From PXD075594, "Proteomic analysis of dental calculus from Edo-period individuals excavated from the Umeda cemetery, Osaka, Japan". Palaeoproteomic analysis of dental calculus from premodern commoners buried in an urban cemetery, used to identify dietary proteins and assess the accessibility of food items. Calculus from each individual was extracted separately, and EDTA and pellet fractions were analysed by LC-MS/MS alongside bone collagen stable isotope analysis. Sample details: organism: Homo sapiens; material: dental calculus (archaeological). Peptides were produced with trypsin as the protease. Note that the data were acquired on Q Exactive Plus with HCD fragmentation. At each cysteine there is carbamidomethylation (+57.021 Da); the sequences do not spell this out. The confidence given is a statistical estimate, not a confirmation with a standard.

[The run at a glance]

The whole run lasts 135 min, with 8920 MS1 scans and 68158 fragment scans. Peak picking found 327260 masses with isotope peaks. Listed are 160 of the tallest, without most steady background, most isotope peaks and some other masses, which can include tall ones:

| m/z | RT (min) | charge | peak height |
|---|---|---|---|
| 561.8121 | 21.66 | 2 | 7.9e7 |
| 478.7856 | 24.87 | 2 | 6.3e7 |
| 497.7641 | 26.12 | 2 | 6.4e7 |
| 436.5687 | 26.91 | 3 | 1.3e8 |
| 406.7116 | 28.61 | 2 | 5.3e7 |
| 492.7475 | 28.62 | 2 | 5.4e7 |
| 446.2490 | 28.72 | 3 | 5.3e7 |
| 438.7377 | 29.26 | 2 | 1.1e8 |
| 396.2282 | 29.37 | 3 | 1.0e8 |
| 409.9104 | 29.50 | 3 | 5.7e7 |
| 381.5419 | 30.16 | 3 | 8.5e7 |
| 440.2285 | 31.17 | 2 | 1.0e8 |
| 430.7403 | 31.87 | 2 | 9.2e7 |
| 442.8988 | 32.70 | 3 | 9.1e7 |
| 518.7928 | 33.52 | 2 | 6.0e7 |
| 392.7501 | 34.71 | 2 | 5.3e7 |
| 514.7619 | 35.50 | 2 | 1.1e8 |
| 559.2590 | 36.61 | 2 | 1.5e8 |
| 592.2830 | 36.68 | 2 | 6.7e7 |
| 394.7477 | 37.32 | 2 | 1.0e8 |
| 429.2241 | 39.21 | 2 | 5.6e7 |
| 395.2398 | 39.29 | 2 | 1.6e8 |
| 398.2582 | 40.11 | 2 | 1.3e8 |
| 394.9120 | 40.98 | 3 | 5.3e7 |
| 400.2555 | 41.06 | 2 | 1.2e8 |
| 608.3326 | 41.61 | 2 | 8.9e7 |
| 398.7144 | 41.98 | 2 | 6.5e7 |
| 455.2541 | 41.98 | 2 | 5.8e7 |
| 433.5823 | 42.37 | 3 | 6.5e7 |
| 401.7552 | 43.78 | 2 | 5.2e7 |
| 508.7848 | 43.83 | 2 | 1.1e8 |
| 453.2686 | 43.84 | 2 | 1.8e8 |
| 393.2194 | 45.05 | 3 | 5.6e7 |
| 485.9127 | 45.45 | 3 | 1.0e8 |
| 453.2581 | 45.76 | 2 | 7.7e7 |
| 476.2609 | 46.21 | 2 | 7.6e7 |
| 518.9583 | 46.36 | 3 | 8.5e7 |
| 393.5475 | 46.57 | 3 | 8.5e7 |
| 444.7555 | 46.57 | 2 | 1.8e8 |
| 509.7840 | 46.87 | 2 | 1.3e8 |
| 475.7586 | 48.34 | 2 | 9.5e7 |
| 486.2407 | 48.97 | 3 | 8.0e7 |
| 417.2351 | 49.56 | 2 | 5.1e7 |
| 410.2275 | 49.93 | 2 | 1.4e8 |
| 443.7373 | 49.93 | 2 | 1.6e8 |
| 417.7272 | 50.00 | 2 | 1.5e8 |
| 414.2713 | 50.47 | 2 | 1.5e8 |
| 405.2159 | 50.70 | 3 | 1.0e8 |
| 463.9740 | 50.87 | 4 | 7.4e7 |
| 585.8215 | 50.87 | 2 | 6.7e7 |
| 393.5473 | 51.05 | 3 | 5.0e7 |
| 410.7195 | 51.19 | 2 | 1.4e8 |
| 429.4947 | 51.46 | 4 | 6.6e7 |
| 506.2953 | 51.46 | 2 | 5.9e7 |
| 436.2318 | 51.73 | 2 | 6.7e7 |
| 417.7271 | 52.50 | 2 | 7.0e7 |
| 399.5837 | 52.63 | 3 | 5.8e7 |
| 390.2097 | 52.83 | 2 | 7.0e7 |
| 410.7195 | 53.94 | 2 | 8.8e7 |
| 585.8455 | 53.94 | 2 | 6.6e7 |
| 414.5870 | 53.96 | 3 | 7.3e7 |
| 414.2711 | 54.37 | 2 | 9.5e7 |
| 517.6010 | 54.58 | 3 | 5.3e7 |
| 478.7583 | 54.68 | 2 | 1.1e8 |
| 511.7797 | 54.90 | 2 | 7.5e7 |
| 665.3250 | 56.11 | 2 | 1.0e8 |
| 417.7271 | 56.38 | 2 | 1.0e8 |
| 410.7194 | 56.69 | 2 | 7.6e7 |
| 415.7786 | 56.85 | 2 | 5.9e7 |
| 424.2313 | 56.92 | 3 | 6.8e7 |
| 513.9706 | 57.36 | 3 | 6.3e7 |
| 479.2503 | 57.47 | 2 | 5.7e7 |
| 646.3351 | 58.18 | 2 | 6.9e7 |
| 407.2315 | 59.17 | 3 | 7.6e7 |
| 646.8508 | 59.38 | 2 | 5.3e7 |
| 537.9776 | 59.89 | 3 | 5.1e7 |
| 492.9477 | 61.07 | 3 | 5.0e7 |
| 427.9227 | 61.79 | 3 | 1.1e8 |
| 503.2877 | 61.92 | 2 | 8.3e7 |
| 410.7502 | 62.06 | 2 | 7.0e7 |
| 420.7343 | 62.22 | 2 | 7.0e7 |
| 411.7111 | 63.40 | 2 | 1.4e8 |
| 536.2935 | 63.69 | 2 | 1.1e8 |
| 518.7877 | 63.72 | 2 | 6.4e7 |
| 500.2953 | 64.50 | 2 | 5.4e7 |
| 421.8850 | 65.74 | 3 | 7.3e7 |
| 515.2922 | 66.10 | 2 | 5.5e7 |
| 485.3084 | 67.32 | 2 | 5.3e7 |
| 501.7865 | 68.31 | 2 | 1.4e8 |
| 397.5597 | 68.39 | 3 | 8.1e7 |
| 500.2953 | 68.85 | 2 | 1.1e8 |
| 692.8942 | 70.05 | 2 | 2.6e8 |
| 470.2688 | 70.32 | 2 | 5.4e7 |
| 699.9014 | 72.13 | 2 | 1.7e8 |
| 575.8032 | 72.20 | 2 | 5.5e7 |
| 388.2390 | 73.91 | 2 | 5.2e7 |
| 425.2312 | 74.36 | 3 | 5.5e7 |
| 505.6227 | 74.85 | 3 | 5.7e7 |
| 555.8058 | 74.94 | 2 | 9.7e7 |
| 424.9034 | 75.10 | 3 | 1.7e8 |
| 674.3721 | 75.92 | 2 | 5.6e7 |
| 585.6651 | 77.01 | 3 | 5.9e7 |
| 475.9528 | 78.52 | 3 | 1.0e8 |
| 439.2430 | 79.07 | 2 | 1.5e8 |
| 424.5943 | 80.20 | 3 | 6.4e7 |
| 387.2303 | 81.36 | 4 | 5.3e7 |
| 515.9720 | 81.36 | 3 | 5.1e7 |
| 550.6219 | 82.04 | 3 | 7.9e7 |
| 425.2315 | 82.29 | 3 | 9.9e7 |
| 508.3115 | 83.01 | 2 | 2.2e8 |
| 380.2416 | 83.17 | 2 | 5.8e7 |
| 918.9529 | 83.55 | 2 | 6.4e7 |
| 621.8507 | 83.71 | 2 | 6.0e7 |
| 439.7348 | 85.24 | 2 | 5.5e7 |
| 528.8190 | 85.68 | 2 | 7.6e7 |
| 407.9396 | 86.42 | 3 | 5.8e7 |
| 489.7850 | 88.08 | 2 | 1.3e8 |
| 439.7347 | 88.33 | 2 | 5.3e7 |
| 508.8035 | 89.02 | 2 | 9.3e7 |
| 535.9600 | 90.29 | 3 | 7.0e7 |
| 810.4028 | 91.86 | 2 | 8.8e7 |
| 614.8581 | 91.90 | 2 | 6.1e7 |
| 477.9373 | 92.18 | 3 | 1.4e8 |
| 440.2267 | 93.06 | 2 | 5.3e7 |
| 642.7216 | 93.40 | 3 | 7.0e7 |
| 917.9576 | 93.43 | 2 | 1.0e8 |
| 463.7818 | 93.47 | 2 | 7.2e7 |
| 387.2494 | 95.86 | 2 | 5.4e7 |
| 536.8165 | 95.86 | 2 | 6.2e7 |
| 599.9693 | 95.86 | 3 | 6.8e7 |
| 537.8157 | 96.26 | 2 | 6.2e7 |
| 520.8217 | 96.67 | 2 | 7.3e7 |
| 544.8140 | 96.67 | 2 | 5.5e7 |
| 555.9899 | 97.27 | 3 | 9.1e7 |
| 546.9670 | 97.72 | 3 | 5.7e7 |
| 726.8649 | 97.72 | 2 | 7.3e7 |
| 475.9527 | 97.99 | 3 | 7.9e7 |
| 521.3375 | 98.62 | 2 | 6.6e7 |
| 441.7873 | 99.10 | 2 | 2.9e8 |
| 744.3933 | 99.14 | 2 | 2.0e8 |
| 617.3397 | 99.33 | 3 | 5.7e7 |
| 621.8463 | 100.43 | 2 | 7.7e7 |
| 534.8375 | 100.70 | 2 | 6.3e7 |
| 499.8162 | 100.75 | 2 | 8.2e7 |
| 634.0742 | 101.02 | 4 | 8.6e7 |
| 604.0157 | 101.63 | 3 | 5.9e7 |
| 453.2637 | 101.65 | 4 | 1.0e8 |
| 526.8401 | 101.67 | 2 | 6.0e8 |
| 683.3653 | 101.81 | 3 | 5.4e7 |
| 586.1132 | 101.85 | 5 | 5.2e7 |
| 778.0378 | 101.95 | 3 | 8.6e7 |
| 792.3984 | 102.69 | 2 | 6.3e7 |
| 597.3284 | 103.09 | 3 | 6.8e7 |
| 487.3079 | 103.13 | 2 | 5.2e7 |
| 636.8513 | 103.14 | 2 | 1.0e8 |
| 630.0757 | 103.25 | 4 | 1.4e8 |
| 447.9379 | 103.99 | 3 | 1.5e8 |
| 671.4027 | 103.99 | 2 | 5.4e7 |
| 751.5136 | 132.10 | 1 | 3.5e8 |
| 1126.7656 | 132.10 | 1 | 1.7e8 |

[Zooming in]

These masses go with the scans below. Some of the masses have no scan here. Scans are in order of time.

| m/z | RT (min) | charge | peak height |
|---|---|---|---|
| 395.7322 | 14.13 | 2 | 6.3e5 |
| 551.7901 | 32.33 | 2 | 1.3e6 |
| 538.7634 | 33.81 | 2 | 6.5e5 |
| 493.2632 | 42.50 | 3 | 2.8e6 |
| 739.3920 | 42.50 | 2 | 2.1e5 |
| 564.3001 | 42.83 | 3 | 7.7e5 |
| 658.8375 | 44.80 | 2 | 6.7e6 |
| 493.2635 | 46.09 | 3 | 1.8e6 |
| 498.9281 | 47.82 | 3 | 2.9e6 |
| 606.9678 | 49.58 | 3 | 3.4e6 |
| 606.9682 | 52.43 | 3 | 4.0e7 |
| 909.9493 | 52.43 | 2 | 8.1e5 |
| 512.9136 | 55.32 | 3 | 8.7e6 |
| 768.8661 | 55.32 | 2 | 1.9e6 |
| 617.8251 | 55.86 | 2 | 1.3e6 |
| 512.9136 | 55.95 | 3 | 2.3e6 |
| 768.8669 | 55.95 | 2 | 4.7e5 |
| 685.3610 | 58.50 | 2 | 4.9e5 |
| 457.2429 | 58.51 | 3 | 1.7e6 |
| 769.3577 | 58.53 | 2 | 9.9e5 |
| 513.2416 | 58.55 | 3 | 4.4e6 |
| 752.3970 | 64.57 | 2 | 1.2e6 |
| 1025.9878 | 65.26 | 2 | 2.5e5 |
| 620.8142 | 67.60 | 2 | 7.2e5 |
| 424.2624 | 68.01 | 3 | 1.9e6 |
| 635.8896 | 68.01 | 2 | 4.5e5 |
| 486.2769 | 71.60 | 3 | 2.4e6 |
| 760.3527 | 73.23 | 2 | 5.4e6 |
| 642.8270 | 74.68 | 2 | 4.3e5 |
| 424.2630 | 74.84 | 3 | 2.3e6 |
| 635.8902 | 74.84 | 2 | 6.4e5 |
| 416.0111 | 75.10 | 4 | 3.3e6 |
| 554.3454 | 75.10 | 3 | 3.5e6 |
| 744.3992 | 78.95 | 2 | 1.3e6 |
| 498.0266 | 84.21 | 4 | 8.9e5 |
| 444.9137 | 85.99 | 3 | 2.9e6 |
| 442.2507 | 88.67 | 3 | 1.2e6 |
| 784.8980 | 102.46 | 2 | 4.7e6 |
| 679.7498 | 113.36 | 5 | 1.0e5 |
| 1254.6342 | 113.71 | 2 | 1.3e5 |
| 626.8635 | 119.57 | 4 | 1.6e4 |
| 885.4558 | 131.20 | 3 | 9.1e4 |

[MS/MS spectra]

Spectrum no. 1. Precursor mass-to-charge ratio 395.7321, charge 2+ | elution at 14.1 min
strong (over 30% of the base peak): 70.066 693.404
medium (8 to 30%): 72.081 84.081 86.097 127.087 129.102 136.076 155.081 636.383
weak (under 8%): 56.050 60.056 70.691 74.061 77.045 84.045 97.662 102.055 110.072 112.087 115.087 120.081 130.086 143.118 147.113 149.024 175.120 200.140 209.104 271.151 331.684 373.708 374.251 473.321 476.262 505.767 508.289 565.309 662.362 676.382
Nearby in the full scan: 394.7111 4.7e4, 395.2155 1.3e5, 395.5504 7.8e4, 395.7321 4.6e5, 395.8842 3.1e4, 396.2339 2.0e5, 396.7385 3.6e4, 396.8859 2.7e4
Candidate sequences:
* PGYVRAK 0.99
Peak labels: 70.066 = imm(P), 693.404 = y(6)+, 84.081 = imm(K-NH3), 129.102 = y(1)-H2O+, 155.081 = b(2)+, 72.081 = imm(V), 636.383 = y(5)+, 136.076 = imm(Y), 127.087 = a(2)+, 130.086 = y(1)-NH3+, 147.113 = y(1)+, 473.321 = y(4)+, 676.382 = y(6)-NH3+, 374.251 = y(3)+, 112.087 = imm(R-NH3), 200.140 = y(2)-H2O+, 476.262 = int GYVR

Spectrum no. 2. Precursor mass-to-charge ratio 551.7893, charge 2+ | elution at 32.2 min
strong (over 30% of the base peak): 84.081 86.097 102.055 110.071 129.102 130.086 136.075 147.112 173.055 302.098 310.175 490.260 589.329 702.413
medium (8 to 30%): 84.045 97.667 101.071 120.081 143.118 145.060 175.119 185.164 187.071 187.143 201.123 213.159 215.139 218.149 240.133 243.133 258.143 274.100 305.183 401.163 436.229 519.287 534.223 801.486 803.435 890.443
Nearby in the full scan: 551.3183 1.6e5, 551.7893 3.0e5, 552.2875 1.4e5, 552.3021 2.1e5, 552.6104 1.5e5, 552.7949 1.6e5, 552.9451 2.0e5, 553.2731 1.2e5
Candidate sequences:
* N(deam)GEVIVGQSAK 0.70
* N(deam)GEVLVGQSAK 0.25
The sequence fits with Ile and with Leu.
Peak labels (first sequence): 129.102 = y(1)-H2O+, 86.097 = imm(L/I), 147.112 = y(1)+, 302.098 = b(3)+, 84.081 = imm(K-NH3), 589.329 = y(6)+, 702.413 = y(7)+, 490.260 = y(5)+, 102.055 = imm(E), 130.086 = y(1)-NH3+, 173.055 = b(2)+, 185.164 = int VI-CO, 401.163 = b(4)+, 84.045 = imm(E-H2O), 801.486 = y(8)+, 213.159 = int VI, 218.149 = y(2)+, 305.183 = y(3)+, 101.071 = imm(Q), 201.123 = y(2)-NH3+, 274.100 = a(3)+, 187.071 = int GE, 145.060 = a(2)+

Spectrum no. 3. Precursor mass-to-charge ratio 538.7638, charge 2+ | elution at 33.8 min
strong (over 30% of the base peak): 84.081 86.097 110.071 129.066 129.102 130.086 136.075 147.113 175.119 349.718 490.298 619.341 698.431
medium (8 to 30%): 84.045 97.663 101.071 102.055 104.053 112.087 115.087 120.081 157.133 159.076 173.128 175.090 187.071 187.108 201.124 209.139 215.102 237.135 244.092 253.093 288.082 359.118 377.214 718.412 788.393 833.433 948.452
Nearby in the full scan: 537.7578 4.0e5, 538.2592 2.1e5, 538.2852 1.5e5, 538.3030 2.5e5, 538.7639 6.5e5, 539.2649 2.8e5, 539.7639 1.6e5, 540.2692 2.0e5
Candidate sequences:
* AGDDVELTTR 0.99
Peak labels: 86.097 = imm(L/I), 619.341 = y(5)+, 175.119 = y(1)+, 490.298 = y(4)+, 129.066 = b(2)+, 102.055 = imm(E), 244.092 = b(3)+, 359.118 = b(4)+, 718.412 = y(6)+, 101.071 = a(2)+, 377.214 = y(3)+, 833.433 = y(7)+, 84.045 = imm(E-H2O), 112.087 = imm(R-NH3), 288.082 = int GDD, 948.452 = y(8)+

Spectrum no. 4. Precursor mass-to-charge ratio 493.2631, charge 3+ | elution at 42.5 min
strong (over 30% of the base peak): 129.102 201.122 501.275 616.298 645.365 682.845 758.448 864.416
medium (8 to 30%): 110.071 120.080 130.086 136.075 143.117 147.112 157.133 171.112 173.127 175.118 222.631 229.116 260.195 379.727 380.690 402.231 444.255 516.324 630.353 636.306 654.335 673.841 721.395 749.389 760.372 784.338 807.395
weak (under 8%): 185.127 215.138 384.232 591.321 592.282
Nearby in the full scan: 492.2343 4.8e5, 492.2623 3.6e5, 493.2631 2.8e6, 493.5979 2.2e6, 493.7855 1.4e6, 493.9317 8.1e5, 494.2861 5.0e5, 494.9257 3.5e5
Candidate sequences:
* IGSTRYAIDGPTAR 0.99
Peak labels: 682.845 = y(13)++, 501.275 = y(5)+, 201.122 = int ID-CO, 616.298 = y(6)+, 749.389 = b(7)+, 654.335 = y(12)++, 136.075 = imm(Y), 229.116 = int ID, 175.118 = y(1)+, 157.133 = int AI-CO, 673.841 = y(13)-H2O++, 171.112 = b(2)+, 721.395 = a(7)+, 444.255 = y(4)+, 222.631 = y(4)++, 143.117 = a(2)+, 185.127 = int AI

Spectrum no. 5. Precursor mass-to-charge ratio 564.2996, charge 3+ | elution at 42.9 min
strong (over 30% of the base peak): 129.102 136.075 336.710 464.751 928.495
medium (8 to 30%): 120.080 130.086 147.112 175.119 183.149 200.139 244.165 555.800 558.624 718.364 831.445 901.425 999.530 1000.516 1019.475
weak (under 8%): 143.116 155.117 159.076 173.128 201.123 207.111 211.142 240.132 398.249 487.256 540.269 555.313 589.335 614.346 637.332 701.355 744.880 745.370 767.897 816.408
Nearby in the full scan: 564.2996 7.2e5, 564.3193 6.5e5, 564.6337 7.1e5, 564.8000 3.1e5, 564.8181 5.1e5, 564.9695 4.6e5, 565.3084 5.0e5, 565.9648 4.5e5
Candidate sequences:
* RVVYAEGEDERVLR 0.90
Peak labels: 336.710 = y(5)++, 136.075 = imm(Y), 718.364 = y(12)++, 175.119 = y(1)+, 1019.475 = b(9)+, 558.624 = precursor-NH3+++, 120.080 = b(2)-NH3++, 487.256 = y(8)++, 767.897 = y(13)++, 701.355 = b(6)-NH3+

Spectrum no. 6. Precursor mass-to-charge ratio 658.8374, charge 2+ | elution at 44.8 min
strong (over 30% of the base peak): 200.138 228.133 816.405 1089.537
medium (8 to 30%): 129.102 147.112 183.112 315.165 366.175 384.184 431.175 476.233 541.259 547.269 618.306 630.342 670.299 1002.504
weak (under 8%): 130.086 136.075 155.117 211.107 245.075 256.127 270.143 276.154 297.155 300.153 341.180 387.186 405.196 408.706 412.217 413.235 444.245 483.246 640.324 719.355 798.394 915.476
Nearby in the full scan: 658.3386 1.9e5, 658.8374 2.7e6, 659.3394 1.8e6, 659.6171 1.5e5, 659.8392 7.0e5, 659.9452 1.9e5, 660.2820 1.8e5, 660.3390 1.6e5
Candidate sequences:
* NLSSVPTAAAEEK 0.99
Peak labels: 816.405 = y(8)+, 200.138 = a(2)+, 228.133 = b(2)+, 1089.537 = y(11)+, 129.102 = y(1)-H2O+, 1002.504 = y(10)+, 384.184 = b(4)-H2O+, 541.259 = int PTAAAE, 476.233 = y(4)+, 618.306 = y(6)+, 547.269 = y(5)+, 315.165 = b(3)+, 147.112 = y(1)+, 915.476 = y(9)+, 341.180 = int PTAA, 297.155 = b(3)-H2O+, 211.107 = b(2)-NH3+, 408.706 = y(8)++, 270.143 = int PTA, 798.394 = y(8)-H2O+, 412.217 = int PTAAA, 387.186 = y(3)-H2O+, 276.154 = y(2)+, 405.196 = y(3)+, 719.355 = y(7)+, 130.086 = y(1)-NH3+

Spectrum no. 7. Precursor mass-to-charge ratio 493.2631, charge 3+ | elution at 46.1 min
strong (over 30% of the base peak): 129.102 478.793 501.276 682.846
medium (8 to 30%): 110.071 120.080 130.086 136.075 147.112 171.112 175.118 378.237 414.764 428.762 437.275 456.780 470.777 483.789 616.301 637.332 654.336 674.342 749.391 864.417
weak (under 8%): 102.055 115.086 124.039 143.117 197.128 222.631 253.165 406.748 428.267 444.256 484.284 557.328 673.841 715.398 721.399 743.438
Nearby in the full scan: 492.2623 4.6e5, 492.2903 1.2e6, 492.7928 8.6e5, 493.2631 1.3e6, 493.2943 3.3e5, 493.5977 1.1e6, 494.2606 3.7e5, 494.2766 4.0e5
The same precursor as scan 4, but 4 min later. Shared peaks include that scan's b(7)+, y(1)+, y(4)+, y(4)++, y(5)+, y(6)+, y(12)++ and y(13)++.
Candidate sequences:
* IGSTRYAIDGPTAR 0.99
Peak labels: 682.846 = y(13)++, 501.276 = y(5)+, 136.075 = imm(Y), 616.301 = y(6)+, 749.391 = b(7)+, 654.336 = y(12)++, 175.118 = y(1)+, 171.112 = b(2)+, 674.342 = y(13)-H2O++ 13C, 673.841 = y(13)-H2O++, 143.117 = a(2)+, 721.399 = a(7)+, 444.256 = y(4)+, 222.631 = y(4)++

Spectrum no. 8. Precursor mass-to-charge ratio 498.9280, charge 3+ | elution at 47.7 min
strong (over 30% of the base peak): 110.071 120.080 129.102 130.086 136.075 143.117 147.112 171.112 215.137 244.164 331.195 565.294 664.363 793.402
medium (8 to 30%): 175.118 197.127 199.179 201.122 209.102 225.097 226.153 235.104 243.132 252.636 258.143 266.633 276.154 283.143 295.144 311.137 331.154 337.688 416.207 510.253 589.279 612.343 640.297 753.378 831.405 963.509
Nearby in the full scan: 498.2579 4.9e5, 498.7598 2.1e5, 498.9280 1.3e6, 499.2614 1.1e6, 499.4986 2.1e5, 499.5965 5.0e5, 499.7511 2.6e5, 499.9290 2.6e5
Candidate sequences:
* VAHSHGIEVSFSPK 0.99
Peak labels: 129.102 = y(1)-H2O+, 244.164 = y(2)+, 147.112 = y(1)+, 143.117 = a(2)+, 120.080 = imm(F), 110.071 = imm(H), 565.294 = y(5)+, 215.137 = int IE-CO, 130.086 = y(1)-NH3+, 793.402 = y(7)+, 664.363 = y(6)+, 331.195 = y(3)+, 171.112 = b(2)+, 295.144 = b(6)++, 589.279 = b(6)+, 226.153 = y(2)-H2O+, 416.207 = b(8)++, 225.097 = int HS, 209.102 = int AH, 831.405 = b(8)+, 243.132 = int IE, 963.509 = y(9)+, 266.633 = b(5)++, 235.104 = int SF

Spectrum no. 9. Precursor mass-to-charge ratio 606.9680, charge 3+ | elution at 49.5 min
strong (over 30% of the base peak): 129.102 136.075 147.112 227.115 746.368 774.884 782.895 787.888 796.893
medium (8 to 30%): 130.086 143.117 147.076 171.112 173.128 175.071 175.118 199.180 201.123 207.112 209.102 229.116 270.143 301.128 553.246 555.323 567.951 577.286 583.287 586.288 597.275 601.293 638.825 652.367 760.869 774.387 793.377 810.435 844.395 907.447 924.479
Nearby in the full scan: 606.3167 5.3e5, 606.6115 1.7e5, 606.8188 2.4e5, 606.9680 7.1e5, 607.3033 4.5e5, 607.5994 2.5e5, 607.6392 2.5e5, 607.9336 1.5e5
Candidate sequences:
* RVVEACEYLRSAGTHA 0.90
Peak labels: 796.893 = b(14)++, 787.888 = b(14)-H2O++, 136.075 = imm(Y), 227.115 = y(2)+, 746.368 = b(13)++, 601.293 = precursor-NH3+++, 844.395 = b(7)+, 209.102 = y(2)-H2O+, 638.825 = b(10)++, 555.323 = b(5)+

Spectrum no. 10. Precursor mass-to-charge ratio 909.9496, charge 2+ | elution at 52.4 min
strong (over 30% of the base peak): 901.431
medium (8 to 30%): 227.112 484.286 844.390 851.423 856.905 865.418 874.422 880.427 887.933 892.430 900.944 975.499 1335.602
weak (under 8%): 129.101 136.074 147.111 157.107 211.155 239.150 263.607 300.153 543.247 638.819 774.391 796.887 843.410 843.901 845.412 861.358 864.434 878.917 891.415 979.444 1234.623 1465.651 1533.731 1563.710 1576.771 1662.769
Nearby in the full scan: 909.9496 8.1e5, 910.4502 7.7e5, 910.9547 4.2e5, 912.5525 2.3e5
The same neutral mass as scan 9, at another charge, but 3 min later. Shared peaks include scan 9's b(7)+, b(10)++, b(14)++ and y(2)+.
Candidate sequences:
* RVVEACEYLRSAGTHA 0.90
Peak labels: 901.431 = precursor-NH3++, 865.418 = b(15)++, 900.944 = precursor-H2O++, 1335.602 = y(12)+, 484.286 = b(4)+, 975.499 = y(9)+, 844.390 = b(7)+, 227.112 = y(2)+, 856.905 = b(15)-NH3++, 543.247 = y(6)+, 796.887 = b(14)++, 1563.710 = y(14)+, 1662.769 = y(15)+, 638.819 = b(10)++, 300.153 = int VEA, 239.150 = b(2)-NH3+, 136.074 = imm(Y)

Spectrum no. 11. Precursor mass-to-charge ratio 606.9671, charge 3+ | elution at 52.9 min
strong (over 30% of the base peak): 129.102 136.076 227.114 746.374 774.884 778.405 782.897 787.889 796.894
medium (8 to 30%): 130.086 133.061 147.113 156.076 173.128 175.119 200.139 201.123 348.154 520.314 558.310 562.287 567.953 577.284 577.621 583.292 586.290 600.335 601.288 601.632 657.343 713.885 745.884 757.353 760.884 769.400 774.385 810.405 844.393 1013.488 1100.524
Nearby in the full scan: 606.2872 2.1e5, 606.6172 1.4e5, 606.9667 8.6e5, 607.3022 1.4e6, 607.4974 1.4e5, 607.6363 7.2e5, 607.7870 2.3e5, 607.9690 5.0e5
Same precursor as scan 9, but 3 min later. Recurring here: that scan's b(7)+, b(13)++, b(14)++ and y(2)+.
Candidate sequences:
* RVVEACEYLRSAGTHA 0.60
Peak labels: 796.894 = b(14)++, 787.889 = b(14)-H2O++, 136.076 = imm(Y), 746.374 = b(13)++, 227.114 = y(2)+, 844.393 = b(7)+, 601.288 = precursor-NH3+++

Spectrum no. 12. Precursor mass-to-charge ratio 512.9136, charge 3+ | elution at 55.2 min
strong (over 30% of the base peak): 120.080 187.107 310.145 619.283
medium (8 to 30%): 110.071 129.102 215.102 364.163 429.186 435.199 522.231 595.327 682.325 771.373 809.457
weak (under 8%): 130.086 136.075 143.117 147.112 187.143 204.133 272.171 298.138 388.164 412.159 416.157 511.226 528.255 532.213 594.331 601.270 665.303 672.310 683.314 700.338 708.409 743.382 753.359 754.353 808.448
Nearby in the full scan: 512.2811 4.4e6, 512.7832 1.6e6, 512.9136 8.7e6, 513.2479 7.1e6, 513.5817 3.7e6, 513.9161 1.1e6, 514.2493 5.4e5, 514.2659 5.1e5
Candidate sequences:
* QYHVTAAFPSACGK 0.99
Peak labels: 120.080 = imm(F), 619.283 = y(6)+, 310.145 = y(6)++, 187.107 = y(2)-NH3+, 522.231 = y(5)+, 771.373 = b(7)+, 364.163 = y(3)+, 129.102 = y(1)-H2O+, 435.199 = y(4)+, 429.186 = b(3)+, 682.325 = b(6)-H2O+, 110.071 = imm(H), 700.338 = b(6)+, 204.133 = y(2)+, 136.075 = imm(Y), 147.112 = y(1)+, 753.359 = b(7)-H2O+, 754.353 = b(7)-NH3+, 683.314 = b(6)-NH3+, 528.255 = b(4)+, 601.270 = y(6)-H2O+, 416.157 = int PSAC, 412.159 = b(3)-NH3+, 743.382 = a(7)+, 130.086 = y(1)-NH3+, 511.226 = b(4)-NH3+

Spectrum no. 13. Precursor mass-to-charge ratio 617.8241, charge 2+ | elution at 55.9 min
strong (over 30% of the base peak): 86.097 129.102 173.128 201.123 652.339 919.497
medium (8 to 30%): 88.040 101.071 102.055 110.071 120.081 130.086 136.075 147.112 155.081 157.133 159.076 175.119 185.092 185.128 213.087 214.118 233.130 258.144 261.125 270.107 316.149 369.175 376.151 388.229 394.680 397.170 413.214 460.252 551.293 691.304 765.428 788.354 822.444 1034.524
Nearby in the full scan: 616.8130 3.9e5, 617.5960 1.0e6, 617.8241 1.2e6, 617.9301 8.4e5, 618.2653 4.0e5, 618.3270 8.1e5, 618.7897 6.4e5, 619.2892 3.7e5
Candidate sequences:
* TVDPGLTYAAAR 0.99
Peak labels: 173.128 = a(2)+, 86.097 = imm(L/I), 919.497 = y(9)+, 201.123 = b(2)+, 652.339 = y(6)+, 822.444 = y(8)+, 136.075 = imm(Y), 1034.524 = y(10)+, 460.252 = y(9)++, 551.293 = y(5)+, 369.175 = int VDPG, 155.081 = int PG, 270.107 = int DPG, 316.149 = b(3)+, 175.119 = y(1)+, 765.428 = y(7)+, 214.118 = int AAA, 185.092 = int DP-CO, 213.087 = int DP, 388.229 = y(4)+, 88.040 = imm(D)

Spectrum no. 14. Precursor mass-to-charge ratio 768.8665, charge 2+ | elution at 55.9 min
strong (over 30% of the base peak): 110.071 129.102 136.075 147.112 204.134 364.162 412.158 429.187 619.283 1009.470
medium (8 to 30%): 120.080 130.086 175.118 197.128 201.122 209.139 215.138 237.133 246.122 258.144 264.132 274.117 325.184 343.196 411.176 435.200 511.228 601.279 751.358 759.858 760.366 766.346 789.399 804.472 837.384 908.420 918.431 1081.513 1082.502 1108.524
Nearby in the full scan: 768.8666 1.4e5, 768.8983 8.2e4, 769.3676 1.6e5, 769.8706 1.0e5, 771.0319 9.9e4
Same neutral mass as scan 12, in a different charge state. Recurring here: scan 12's b(3)+, y(1)+, y(2)+, y(3)+, y(4)+ and y(6)+.
Candidate sequences:
* QYHVTAAFPSACGK 0.99
Peak labels: 619.283 = y(6)+, 129.102 = y(1)-H2O+, 1009.470 = y(10)+, 110.071 = imm(H), 147.112 = y(1)+, 136.075 = imm(Y), 429.187 = b(3)+, 412.158 = b(3)-NH3+, 204.134 = y(2)+, 364.162 = y(3)+, 411.176 = b(3)-H2O+, 766.346 = y(7)+, 237.133 = int HV, 130.086 = y(1)-NH3+, 209.139 = int HV-CO, 908.420 = y(9)+, 1108.524 = y(11)+, 918.431 = b(8)+, 274.117 = b(2)-H2O+, 201.122 = int VT, 760.366 = precursor-H2O++ 13C, 435.200 = y(4)+, 837.384 = y(8)+, 759.858 = precursor-H2O++, 511.228 = b(4)-NH3+, 343.196 = int VTAA, 120.080 = imm(F), 264.132 = a(2)+, 601.279 = y(6)-H2O+

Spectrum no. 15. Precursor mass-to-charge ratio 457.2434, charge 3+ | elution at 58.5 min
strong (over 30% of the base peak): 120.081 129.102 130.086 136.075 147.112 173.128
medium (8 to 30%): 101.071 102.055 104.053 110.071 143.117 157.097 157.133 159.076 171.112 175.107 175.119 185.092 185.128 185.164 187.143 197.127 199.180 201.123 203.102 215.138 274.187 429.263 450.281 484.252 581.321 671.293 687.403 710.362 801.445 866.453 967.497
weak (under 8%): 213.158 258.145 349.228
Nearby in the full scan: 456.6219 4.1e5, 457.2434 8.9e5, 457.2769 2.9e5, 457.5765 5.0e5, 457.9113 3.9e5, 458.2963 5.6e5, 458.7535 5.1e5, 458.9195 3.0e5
Candidate sequences:
* TTTVTGVEMFRK 0.99
Peak labels: 129.102 = y(1)-H2O+, 130.086 = y(1)-NH3+, 120.081 = imm(F), 147.112 = y(1)+, 967.497 = y(8)+, 710.362 = y(5)+, 175.107 = a(2)+, 102.055 = imm(E), 581.321 = y(4)+, 866.453 = y(7)+, 484.252 = y(8)++, 203.102 = b(2)+, 104.053 = imm(M), 185.092 = b(2)-H2O+, 450.281 = y(3)+, 258.145 = int VTG

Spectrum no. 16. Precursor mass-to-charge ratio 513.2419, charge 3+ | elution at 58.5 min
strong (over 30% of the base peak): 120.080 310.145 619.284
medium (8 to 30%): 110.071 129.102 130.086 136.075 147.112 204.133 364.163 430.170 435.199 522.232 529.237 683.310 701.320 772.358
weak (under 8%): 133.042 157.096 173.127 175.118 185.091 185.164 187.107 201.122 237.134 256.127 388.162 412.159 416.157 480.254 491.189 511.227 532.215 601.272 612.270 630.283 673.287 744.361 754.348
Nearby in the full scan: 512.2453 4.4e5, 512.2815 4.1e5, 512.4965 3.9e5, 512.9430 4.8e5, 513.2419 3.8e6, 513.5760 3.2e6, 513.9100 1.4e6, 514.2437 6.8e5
Against scan 12, this peptide measures about 0.98 Da heavier. Recurring here: that scan's y(1)+, y(2)+, y(3)+, y(4)+, y(5)+, y(6)+ and y(6)++. Moved by the same mass: scan 12's b(3)+ to 430.170, b(4)+ to 529.237, b(6)+ to 701.320, b(7)+ to 772.358.
Candidate sequences:
* Q(deam)YHVTAAFPSACGK 0.99
Peak labels: 120.080 = imm(F), 619.284 = y(6)+, 310.145 = y(6)++, 522.232 = y(5)+, 129.102 = y(1)-H2O+, 772.358 = b(7)+, 430.170 = b(3)+, 364.163 = y(3)+, 147.112 = y(1)+, 136.075 = imm(Y), 683.310 = b(6)-H2O+, 435.199 = y(4)+, 110.071 = imm(H), 701.320 = b(6)+, 529.237 = b(4)+, 130.086 = y(1)-NH3+, 204.133 = y(2)+, 412.159 = b(3)-H2O+, 612.270 = b(5)-H2O+, 754.348 = b(7)-H2O+, 630.283 = b(5)+, 237.134 = int HV, 157.096 = int PS-CO, 601.272 = y(6)-H2O+, 511.227 = b(4)-H2O+, 185.091 = int PS, 744.361 = a(7)+, 173.127 = int VT-CO, 201.122 = int VT, 256.127 = int PSA, 416.157 = int PSAC, 133.042 = imm(C(cam)), 187.107 = y(2)-NH3+

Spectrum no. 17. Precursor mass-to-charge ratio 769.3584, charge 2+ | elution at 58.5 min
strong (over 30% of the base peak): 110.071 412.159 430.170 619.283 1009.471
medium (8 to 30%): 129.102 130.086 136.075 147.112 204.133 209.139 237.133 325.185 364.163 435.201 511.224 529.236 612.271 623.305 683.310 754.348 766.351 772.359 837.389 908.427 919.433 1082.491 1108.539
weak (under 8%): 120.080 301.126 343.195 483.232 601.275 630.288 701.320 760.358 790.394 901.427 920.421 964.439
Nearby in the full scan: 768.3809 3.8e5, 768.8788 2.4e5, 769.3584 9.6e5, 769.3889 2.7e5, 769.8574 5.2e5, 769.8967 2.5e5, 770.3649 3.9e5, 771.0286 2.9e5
Same neutral mass as scan 16, in a different charge state and at about the same time. Shared peaks include that scan's b(5)+, b(6)+, b(7)+, y(1)+, y(2)+, y(3)+, y(4)+ and y(6)+.
Candidate sequences:
* Q(deam)YHVTAAFPSACGK 0.99
Peak labels: 430.170 = b(3)+, 619.283 = y(6)+, 1009.471 = y(10)+, 110.071 = imm(H), 412.159 = b(3)-H2O+, 364.163 = y(3)+, 766.351 = y(7)+, 129.102 = y(1)-H2O+, 1108.539 = y(11)+, 908.427 = y(9)+, 209.139 = int HV-CO, 237.133 = int HV, 837.389 = y(8)+, 147.112 = y(1)+, 204.133 = y(2)+, 529.236 = b(4)+, 919.433 = b(8)+, 136.075 = imm(Y), 623.305 = y(12)++, 772.359 = b(7)+, 435.201 = y(4)+, 511.224 = b(4)-H2O+, 683.310 = b(6)-H2O+, 130.086 = y(1)-NH3+, 612.271 = b(5)-H2O+, 754.348 = b(7)-H2O+, 343.195 = int VTAA, 301.126 = int YH, 120.080 = imm(F), 630.288 = b(5)+, 701.320 = b(6)+, 601.275 = y(6)-H2O+

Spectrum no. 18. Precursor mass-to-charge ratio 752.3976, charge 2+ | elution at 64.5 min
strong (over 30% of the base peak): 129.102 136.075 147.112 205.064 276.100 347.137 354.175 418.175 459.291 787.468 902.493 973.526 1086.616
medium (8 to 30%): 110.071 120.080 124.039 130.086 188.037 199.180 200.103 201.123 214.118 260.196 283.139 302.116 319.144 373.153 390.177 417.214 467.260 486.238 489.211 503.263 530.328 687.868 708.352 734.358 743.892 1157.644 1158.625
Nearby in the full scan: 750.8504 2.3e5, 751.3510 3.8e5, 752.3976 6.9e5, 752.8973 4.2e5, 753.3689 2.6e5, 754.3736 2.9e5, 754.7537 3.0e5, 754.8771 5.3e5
Candidate sequences:
* GM(ox)AAAIADGTVAAQLK 0.99
Peak labels: 973.526 = y(10)+, 129.102 = y(1)-H2O+, 902.493 = y(9)+, 276.100 = b(3)+, 205.064 = b(2)+, 147.112 = y(1)+, 418.175 = b(5)+, 1086.616 = y(11)+, 354.175 = b(5)-CH4SO+, 787.468 = y(8)+, 347.137 = b(4)+, 459.291 = y(4)+, 530.328 = y(5)+, 1157.644 = y(12)+, 467.260 = b(6)-CH4SO+, 130.086 = y(1)-NH3+, 390.177 = a(5)+, 260.196 = y(2)+, 214.118 = int AAA, 319.144 = a(4)+, 201.123 = int TV, 200.103 = int AQ, 283.139 = b(4)-CH4SO+

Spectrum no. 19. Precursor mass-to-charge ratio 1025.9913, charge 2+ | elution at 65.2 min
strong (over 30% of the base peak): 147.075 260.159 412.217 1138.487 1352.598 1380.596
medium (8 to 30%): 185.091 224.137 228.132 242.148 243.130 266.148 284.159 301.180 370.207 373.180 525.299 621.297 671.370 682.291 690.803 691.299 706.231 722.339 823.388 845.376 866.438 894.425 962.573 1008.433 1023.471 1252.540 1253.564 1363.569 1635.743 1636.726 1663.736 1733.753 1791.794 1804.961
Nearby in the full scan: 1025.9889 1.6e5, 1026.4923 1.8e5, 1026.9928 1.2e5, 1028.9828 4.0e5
Candidate sequences:
* RSETFTTAEDNQPSVQIQ 0.99
Peak labels: 1380.596 = b(12)+, 412.217 = int QPSV, 1138.487 = b(10)+, 147.075 = y(1)+, 260.159 = y(2)+, 1352.598 = a(12)+, 1635.743 = a(15)+, 671.370 = y(6)+, 1023.471 = b(9)+, 1252.540 = b(11)+, 1663.736 = b(15)+, 823.388 = b(7)+, 525.299 = int PSVQI, 894.425 = b(8)+, 266.148 = int PSV-H2O, 242.148 = y(2)-H2O+, 691.299 = b(12)++ 13C, 1791.794 = b(16)+, 690.803 = b(12)++, 621.297 = b(5)+, 1363.569 = b(12)-NH3+, 722.339 = b(6)+, 185.091 = int PS, 682.291 = b(12)-NH3++, 284.159 = int PSV, 370.207 = y(3)-H2O+, 228.132 = int VQ, 373.180 = b(3)+, 243.130 = y(2)-NH3+

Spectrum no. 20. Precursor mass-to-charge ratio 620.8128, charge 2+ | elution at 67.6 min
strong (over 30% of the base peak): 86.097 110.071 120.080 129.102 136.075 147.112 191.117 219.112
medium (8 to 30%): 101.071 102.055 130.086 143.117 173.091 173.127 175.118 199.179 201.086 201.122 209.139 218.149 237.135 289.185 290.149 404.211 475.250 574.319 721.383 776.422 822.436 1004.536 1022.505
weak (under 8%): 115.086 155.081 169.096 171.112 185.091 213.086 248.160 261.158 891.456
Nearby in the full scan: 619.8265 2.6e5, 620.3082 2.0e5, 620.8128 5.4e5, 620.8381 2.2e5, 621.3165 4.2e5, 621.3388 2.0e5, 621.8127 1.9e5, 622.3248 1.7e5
Candidate sequences:
* AFAETFVADAAK 0.99
Peak labels: 120.080 = imm(F), 129.102 = y(1)-H2O+, 191.117 = a(2)+, 147.112 = y(1)+, 219.112 = b(2)+, 130.086 = y(1)-NH3+, 102.055 = imm(E), 404.211 = y(4)+, 475.250 = y(5)+, 201.122 = y(2)-NH3+, 201.086 = int AE, 289.185 = y(3)+, 822.436 = y(8)+, 721.383 = y(7)+, 173.091 = int AE-CO, 218.149 = y(2)+, 143.117 = int VA-CO, 1022.505 = y(10)+, 574.319 = y(6)+, 290.149 = b(3)+, 171.112 = int VA

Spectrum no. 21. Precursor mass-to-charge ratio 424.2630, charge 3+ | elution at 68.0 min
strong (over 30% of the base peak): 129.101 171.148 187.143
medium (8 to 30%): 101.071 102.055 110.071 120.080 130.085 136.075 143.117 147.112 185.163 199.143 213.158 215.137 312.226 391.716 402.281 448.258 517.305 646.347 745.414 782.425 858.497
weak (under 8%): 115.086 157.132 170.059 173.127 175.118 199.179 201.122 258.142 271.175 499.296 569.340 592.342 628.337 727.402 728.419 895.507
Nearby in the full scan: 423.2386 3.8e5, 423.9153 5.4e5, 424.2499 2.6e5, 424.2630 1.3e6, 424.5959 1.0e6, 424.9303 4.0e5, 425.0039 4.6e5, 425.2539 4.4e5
Candidate sequences:
* TIVVLVEDRVK 0.99
Peak labels: 187.143 = a(2)+, 129.101 = y(1)-H2O+, 171.148 = int VV-CO, 130.085 = y(1)-NH3+, 147.112 = y(1)+, 199.143 = int VV, 646.347 = y(5)+, 185.163 = int IV-CO, 858.497 = y(7)+, 745.414 = y(6)+, 215.137 = b(2)+, 517.305 = y(4)+, 213.158 = int IV, 102.055 = imm(E), 312.226 = int IVV, 402.281 = y(3)+, 628.337 = y(5)-H2O+, 499.296 = y(4)-H2O+, 727.402 = y(6)-H2O+

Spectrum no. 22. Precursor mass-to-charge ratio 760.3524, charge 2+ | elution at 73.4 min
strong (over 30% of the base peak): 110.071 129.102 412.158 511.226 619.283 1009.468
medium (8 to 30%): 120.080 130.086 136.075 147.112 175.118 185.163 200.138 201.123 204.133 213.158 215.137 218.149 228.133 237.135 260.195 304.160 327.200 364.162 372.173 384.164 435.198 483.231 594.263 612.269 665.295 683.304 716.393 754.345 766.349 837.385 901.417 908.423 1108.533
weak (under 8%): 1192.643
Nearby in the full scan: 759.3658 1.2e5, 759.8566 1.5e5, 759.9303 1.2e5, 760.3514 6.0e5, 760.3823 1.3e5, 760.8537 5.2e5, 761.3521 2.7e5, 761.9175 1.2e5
Compared with scan 14, the neutral mass is about 17.03 Da lighter. The peaks in common include scan 14's y(3)+, y(4)+, y(6)+, y(7)+, y(8)+, y(9)+, y(10)+ and y(11)+. Moved by the same mass: that scan's b(3)+ to 412.158, b(8)+ to 901.417.
Candidate sequences:
* (pyro)-QYHVTAAFPSACGK 0.99
Peak labels: 412.158 = b(3)+, 619.283 = y(6)+, 129.102 = y(1)-H2O+, 110.071 = imm(H), 1009.468 = y(10)+, 511.226 = b(4)+, 754.345 = b(7)+, 147.112 = y(1)+, 136.075 = imm(Y), 364.162 = y(3)+, 766.349 = y(7)+, 384.164 = a(3)+, 483.231 = a(4)+, 908.423 = y(9)+, 130.086 = y(1)-NH3+, 837.385 = y(8)+, 120.080 = imm(F), 683.304 = b(6)+, 594.263 = b(5)-H2O+, 612.269 = b(5)+, 665.295 = b(6)-H2O+, 204.133 = y(2)+, 1108.533 = y(11)+, 901.417 = b(8)+, 435.198 = y(4)+, 201.123 = int VT, 237.135 = int HV

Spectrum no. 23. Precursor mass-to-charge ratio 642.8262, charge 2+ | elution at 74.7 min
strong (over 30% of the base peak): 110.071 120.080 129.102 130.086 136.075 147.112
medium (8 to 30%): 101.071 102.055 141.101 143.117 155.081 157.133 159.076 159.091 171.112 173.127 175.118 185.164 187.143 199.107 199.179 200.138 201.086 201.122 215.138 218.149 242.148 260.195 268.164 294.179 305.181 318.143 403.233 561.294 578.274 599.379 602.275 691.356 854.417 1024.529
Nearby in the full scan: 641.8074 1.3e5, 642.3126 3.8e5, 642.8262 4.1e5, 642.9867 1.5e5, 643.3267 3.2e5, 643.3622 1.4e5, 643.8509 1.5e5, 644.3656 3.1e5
Candidate sequences:
* YPGLYLTGDSAK 0.99
Peak labels: 129.102 = y(1)-H2O+, 136.075 = imm(Y), 147.112 = y(1)+, 130.086 = y(1)-NH3+, 854.417 = y(8)+, 578.274 = y(6)+, 201.122 = y(2)-NH3+, 305.181 = y(3)+, 1024.529 = y(10)+, 268.164 = int PGL, 691.356 = y(7)+, 561.294 = y(11)++, 318.143 = b(3)+, 218.149 = y(2)+, 200.138 = y(2)-H2O+

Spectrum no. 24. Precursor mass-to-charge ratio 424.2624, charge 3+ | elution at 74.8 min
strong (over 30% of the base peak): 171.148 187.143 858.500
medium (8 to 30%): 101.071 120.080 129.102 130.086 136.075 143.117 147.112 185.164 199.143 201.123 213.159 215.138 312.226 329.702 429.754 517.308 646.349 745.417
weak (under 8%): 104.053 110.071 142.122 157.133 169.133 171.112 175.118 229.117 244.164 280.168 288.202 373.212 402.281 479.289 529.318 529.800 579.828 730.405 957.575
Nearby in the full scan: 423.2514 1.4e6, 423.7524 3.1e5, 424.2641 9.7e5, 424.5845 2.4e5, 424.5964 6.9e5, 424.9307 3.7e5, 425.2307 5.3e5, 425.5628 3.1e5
Same precursor as scan 21, but 7 min later. Shared peaks include that scan's b(2)+, y(1)+, y(3)+, y(4)+, y(5)+, y(6)+ and y(7)+.
Candidate sequences:
* TIVVLVEDRVK 0.99
Peak labels: 187.143 = a(2)+, 858.500 = y(7)+, 171.148 = int VV-CO, 745.417 = y(6)+, 185.164 = int IV-CO, 199.143 = int VV, 129.102 = y(1)-H2O+, 646.349 = y(5)+, 215.138 = b(2)+, 213.159 = int IV, 147.112 = y(1)+, 429.754 = y(7)++, 130.086 = y(1)-NH3+, 312.226 = int IVV, 517.308 = y(4)+, 201.123 = int VE-CO, 402.281 = y(3)+, 957.575 = y(8)+, 479.289 = y(8)++, 373.212 = y(6)++, 229.117 = int VE

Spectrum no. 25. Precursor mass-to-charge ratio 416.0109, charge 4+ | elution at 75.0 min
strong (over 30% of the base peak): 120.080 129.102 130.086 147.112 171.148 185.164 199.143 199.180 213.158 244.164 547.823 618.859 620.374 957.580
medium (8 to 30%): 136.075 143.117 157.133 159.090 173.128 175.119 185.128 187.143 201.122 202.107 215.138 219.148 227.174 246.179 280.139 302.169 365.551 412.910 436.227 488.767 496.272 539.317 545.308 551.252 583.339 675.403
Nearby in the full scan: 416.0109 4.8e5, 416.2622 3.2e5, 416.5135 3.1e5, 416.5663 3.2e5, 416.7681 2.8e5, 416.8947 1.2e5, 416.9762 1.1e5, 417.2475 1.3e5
Candidate sequences:
* VVLIAAHGNSLRAIVK 0.99
Peak labels: 171.148 = a(2)+, 199.180 = int LI-CO, 129.102 = y(1)-H2O+, 185.164 = int VL-CO, 147.112 = y(1)+, 547.823 = y(10)++, 618.859 = y(12)++, 957.580 = y(9)+, 130.086 = y(1)-NH3+, 199.143 = b(2)+, 213.158 = int VL, 227.174 = int LI, 201.122 = int SL, 157.133 = int IA-CO, 675.403 = y(13)++, 173.128 = int SL-CO, 583.339 = y(11)++, 246.179 = y(2)+, 185.128 = int IA, 365.551 = y(10)+++, 412.910 = y(12)+++, 280.139 = int AAH

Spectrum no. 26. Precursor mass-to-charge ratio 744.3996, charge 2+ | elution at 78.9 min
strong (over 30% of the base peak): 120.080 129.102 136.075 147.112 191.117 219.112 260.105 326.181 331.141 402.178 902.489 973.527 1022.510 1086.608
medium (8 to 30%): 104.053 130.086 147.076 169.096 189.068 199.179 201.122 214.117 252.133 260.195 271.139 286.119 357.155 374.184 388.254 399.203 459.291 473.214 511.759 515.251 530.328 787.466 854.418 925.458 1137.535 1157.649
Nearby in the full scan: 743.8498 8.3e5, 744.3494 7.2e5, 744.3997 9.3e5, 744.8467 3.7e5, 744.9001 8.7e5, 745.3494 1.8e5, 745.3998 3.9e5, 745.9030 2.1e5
Compared with scan 18, the neutral mass is about 16.00 Da lighter. The peaks in common include that scan's y(2)+, y(4)+, y(5)+, y(8)+, y(9)+, y(10)+, y(11)+ and y(12)+. Shifted by that mass: that scan's b(2)+ to 189.068, b(3)+ to 260.105, b(4)+ to 331.141, b(5)+ to 402.178.
Candidate sequences:
* GMAAAIADGTVAAQLK 0.99
Peak labels: 973.527 = y(10)+, 129.102 = y(1)-H2O+, 902.489 = y(9)+, 402.178 = b(5)+, 260.105 = b(3)+, 331.141 = b(4)+, 147.112 = y(1)+, 1086.608 = y(11)+, 104.053 = imm(M), 787.466 = y(8)+, 189.068 = b(2)+, 530.328 = y(5)+, 374.184 = a(5)+, 459.291 = y(4)+, 130.086 = y(1)-NH3+, 1157.649 = y(12)+, 271.139 = int AAQ, 214.117 = int AAA, 260.195 = y(2)+, 201.122 = int TV, 388.254 = y(3)+

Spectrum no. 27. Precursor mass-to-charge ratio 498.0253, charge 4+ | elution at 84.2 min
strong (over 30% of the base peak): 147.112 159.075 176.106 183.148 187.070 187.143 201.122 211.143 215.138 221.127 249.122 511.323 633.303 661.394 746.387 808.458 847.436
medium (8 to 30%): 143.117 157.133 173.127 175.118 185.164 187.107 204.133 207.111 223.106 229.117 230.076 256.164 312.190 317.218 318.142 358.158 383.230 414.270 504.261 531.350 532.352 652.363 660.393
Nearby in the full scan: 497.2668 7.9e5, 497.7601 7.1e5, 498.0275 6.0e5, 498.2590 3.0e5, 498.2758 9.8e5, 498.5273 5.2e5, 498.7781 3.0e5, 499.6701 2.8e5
Candidate sequences:
* PLTPADVHN(deam)VAFSKPPIGK 0.70
Peak labels: 511.323 = y(5)+, 183.148 = a(2)+, 147.112 = y(1)+, 211.143 = b(2)+, 414.270 = y(4)+, 256.164 = y(5)++, 204.133 = y(2)+, 312.190 = b(3)+, 187.107 = y(2)-NH3+, 317.218 = y(3)+, 383.230 = int LTPA

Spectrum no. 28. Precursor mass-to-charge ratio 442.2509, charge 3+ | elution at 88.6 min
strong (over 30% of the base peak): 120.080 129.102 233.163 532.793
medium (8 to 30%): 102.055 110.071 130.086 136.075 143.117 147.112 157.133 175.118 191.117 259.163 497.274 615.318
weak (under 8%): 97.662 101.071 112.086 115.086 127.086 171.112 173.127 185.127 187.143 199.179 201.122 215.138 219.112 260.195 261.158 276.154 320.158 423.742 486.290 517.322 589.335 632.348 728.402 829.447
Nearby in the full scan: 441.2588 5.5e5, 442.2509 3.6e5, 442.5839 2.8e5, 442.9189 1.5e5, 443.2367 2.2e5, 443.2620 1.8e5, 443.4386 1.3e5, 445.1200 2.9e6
Candidate sequences:
* FIAFTIDSVRR 0.99
Peak labels: 120.080 = imm(F), 532.793 = y(9)++, 233.163 = a(2)+, 175.118 = y(1)+, 259.163 = y(4)++, 191.117 = int AF-CO, 497.274 = y(8)++, 157.133 = int IA-CO, 615.318 = y(5)-NH3+, 423.742 = y(7)++, 219.112 = int AF, 187.143 = int TI-CO, 261.158 = b(2)+, 112.086 = imm(R-NH3), 185.127 = int IA, 829.447 = y(7)-NH3+, 632.348 = y(5)+, 215.138 = int TI, 517.322 = y(4)+, 589.335 = y(10)++, 728.402 = y(6)-NH3+, 320.158 = int AFT

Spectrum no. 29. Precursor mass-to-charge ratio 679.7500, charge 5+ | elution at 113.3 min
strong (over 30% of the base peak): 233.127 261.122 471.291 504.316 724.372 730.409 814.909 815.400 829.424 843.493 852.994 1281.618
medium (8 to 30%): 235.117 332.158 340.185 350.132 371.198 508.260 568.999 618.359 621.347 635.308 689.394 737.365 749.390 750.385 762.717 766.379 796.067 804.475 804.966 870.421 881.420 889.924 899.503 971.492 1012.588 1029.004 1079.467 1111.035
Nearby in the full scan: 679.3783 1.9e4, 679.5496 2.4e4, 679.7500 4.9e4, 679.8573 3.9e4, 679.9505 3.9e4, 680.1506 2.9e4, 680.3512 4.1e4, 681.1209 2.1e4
Candidate sequences:
* KYVLPELPYAYDALEPHISAEIMELHHSK picked at isotope +1 0.90
Peak labels: 730.409 = b(6)+, 843.493 = b(7)+, 814.909 = y(14)++, 504.316 = b(4)+, 1281.618 = y(11)+, 1029.004 = y(18)++, 881.420 = y(7)+, 332.158 = int PYA, 350.132 = int AYD, 750.385 = y(6)+, 971.492 = y(17)++, 340.185 = int LPE, 371.198 = y(3)+, 621.347 = y(5)+, 508.260 = y(4)+, 870.421 = y(15)-H2O++, 766.379 = y(13)++, 635.308 = int PHISAE

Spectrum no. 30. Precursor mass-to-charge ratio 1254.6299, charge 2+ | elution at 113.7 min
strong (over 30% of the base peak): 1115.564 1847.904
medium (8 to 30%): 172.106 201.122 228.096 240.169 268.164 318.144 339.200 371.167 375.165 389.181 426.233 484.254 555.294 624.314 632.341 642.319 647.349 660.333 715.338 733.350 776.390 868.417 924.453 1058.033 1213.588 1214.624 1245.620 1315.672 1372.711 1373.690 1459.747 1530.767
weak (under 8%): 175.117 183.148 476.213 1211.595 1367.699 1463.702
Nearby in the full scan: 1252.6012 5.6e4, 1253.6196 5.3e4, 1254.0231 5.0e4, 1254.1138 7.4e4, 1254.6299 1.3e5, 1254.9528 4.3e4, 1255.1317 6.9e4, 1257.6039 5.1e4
Candidate sequences:
* ASSFPGLPGYASGTVPLEEGGWVTK picked at isotope +1 0.90
Peak labels: 1115.564 = y(10)+, 1847.904 = y(18)+, 1459.747 = y(14)+, 1530.767 = y(15)+, 924.453 = y(18)++, 268.164 = int PGL, 642.319 = b(7)-H2O+, 647.349 = y(6)+, 1372.711 = y(13)+, 1058.033 = y(21)++, 776.390 = y(7)+, 228.096 = b(3)-H2O+, 1214.624 = y(11)+, 660.333 = b(7)+, 1245.620 = precursor-NH3++, 389.181 = int SFPG, 201.122 = int TV, 1315.672 = y(12)+, 375.165 = b(4)-H2O+, 318.144 = int PGY, 476.213 = int PGYAS

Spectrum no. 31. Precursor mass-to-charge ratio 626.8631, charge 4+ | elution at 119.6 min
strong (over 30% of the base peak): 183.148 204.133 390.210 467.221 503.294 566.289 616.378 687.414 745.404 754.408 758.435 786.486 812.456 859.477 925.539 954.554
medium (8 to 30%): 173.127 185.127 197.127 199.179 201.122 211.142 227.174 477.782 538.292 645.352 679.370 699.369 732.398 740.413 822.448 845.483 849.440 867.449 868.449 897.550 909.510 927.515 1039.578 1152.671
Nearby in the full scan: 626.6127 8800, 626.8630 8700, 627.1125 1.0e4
Candidate sequences:
* ITDHVITSLVNRGTPLVAILWGK picked at isotope +1 0.98
Peak labels: 754.408 = b(14)++, 687.414 = y(6)+, 390.210 = y(3)+, 503.294 = y(4)+, 566.289 = b(5)+, 745.404 = b(14)-H2O++, 859.477 = b(16)++, 204.133 = y(2)+, 616.378 = y(5)+, 786.486 = y(7)+, 183.148 = int PL-CO, 467.221 = b(4)+, 679.370 = b(6)+, 199.179 = int IL-CO, 185.127 = int AI, 197.127 = b(2)-H2O+, 201.122 = int SL, 173.127 = int SL-CO, 538.292 = a(5)+, 849.440 = b(8)-H2O+, 211.142 = int PL, 227.174 = int IL, 868.449 = b(8)+ 13C, 867.449 = b(8)+

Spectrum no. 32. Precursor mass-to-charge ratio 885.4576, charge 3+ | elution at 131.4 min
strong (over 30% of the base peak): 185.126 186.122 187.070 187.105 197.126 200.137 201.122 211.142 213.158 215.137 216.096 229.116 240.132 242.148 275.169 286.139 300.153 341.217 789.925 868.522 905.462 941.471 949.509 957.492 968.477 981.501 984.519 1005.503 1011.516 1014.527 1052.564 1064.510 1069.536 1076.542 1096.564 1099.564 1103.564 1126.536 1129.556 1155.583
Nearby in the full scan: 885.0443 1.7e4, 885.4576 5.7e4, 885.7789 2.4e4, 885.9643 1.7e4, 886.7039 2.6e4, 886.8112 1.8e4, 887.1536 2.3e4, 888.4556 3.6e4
Candidate sequences: unassigned

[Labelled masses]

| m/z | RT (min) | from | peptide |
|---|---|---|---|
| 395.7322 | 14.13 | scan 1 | PGYVRAK |
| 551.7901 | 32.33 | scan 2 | N(deam)GEVIVGQSAK (I or L uncertain) |
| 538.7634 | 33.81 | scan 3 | AGDDVELTTR |
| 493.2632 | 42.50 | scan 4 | IGSTRYAIDGPTAR |
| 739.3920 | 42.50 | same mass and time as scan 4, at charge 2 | IGSTRYAIDGPTAR |
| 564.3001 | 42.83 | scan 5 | RVVYAEGEDERVLR |
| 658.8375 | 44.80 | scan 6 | NLSSVPTAAAEEK |
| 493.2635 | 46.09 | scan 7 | IGSTRYAIDGPTAR |
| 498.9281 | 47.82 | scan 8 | VAHSHGIEVSFSPK |
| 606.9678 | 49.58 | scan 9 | RVVEACEYLRSAGTHA |
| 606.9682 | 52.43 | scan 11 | RVVEACEYLRSAGTHA (uncertain) |
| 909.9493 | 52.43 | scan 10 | RVVEACEYLRSAGTHA |
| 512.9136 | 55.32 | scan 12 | QYHVTAAFPSACGK |
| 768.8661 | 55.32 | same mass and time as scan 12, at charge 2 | QYHVTAAFPSACGK |
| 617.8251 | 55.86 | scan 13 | TVDPGLTYAAAR |
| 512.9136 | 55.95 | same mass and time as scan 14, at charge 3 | QYHVTAAFPSACGK |
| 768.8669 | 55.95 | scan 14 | QYHVTAAFPSACGK |
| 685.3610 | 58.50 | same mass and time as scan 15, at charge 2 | TTTVTGVEMFRK |
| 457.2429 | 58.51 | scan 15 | TTTVTGVEMFRK |
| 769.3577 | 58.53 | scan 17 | Q(deam)YHVTAAFPSACGK |
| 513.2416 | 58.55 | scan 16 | Q(deam)YHVTAAFPSACGK |
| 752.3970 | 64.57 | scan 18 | GM(ox)AAAIADGTVAAQLK |
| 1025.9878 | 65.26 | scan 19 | RSETFTTAEDNQPSVQIQ |
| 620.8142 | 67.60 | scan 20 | AFAETFVADAAK |
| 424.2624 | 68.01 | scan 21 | TIVVLVEDRVK |
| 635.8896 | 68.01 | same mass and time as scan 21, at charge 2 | TIVVLVEDRVK |
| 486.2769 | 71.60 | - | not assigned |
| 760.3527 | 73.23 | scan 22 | (pyro)-QYHVTAAFPSACGK |
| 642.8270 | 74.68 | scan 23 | YPGLYLTGDSAK |
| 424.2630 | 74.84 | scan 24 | TIVVLVEDRVK |
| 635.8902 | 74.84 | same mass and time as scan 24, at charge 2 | TIVVLVEDRVK |
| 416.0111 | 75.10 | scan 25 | VVLIAAHGNSLRAIVK |
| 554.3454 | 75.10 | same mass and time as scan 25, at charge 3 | VVLIAAHGNSLRAIVK |
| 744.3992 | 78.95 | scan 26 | GMAAAIADGTVAAQLK |
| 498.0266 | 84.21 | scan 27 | PLTPADVHN(deam)VAFSKPPIGK (uncertain) |
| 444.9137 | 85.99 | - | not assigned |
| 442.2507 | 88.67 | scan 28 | FIAFTIDSVRR |
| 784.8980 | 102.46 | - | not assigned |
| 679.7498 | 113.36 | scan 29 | KYVLPELPYAYDALEPHISAEIMELHHSK picked at isotope +1 |
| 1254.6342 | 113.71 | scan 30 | ASSFPGLPGYASGTVPLEEGGWVTK picked at isotope +1 |
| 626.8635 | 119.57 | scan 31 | ITDHVITSLVNRGTPLVAILWGK picked at isotope +1 |
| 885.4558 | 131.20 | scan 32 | not assigned |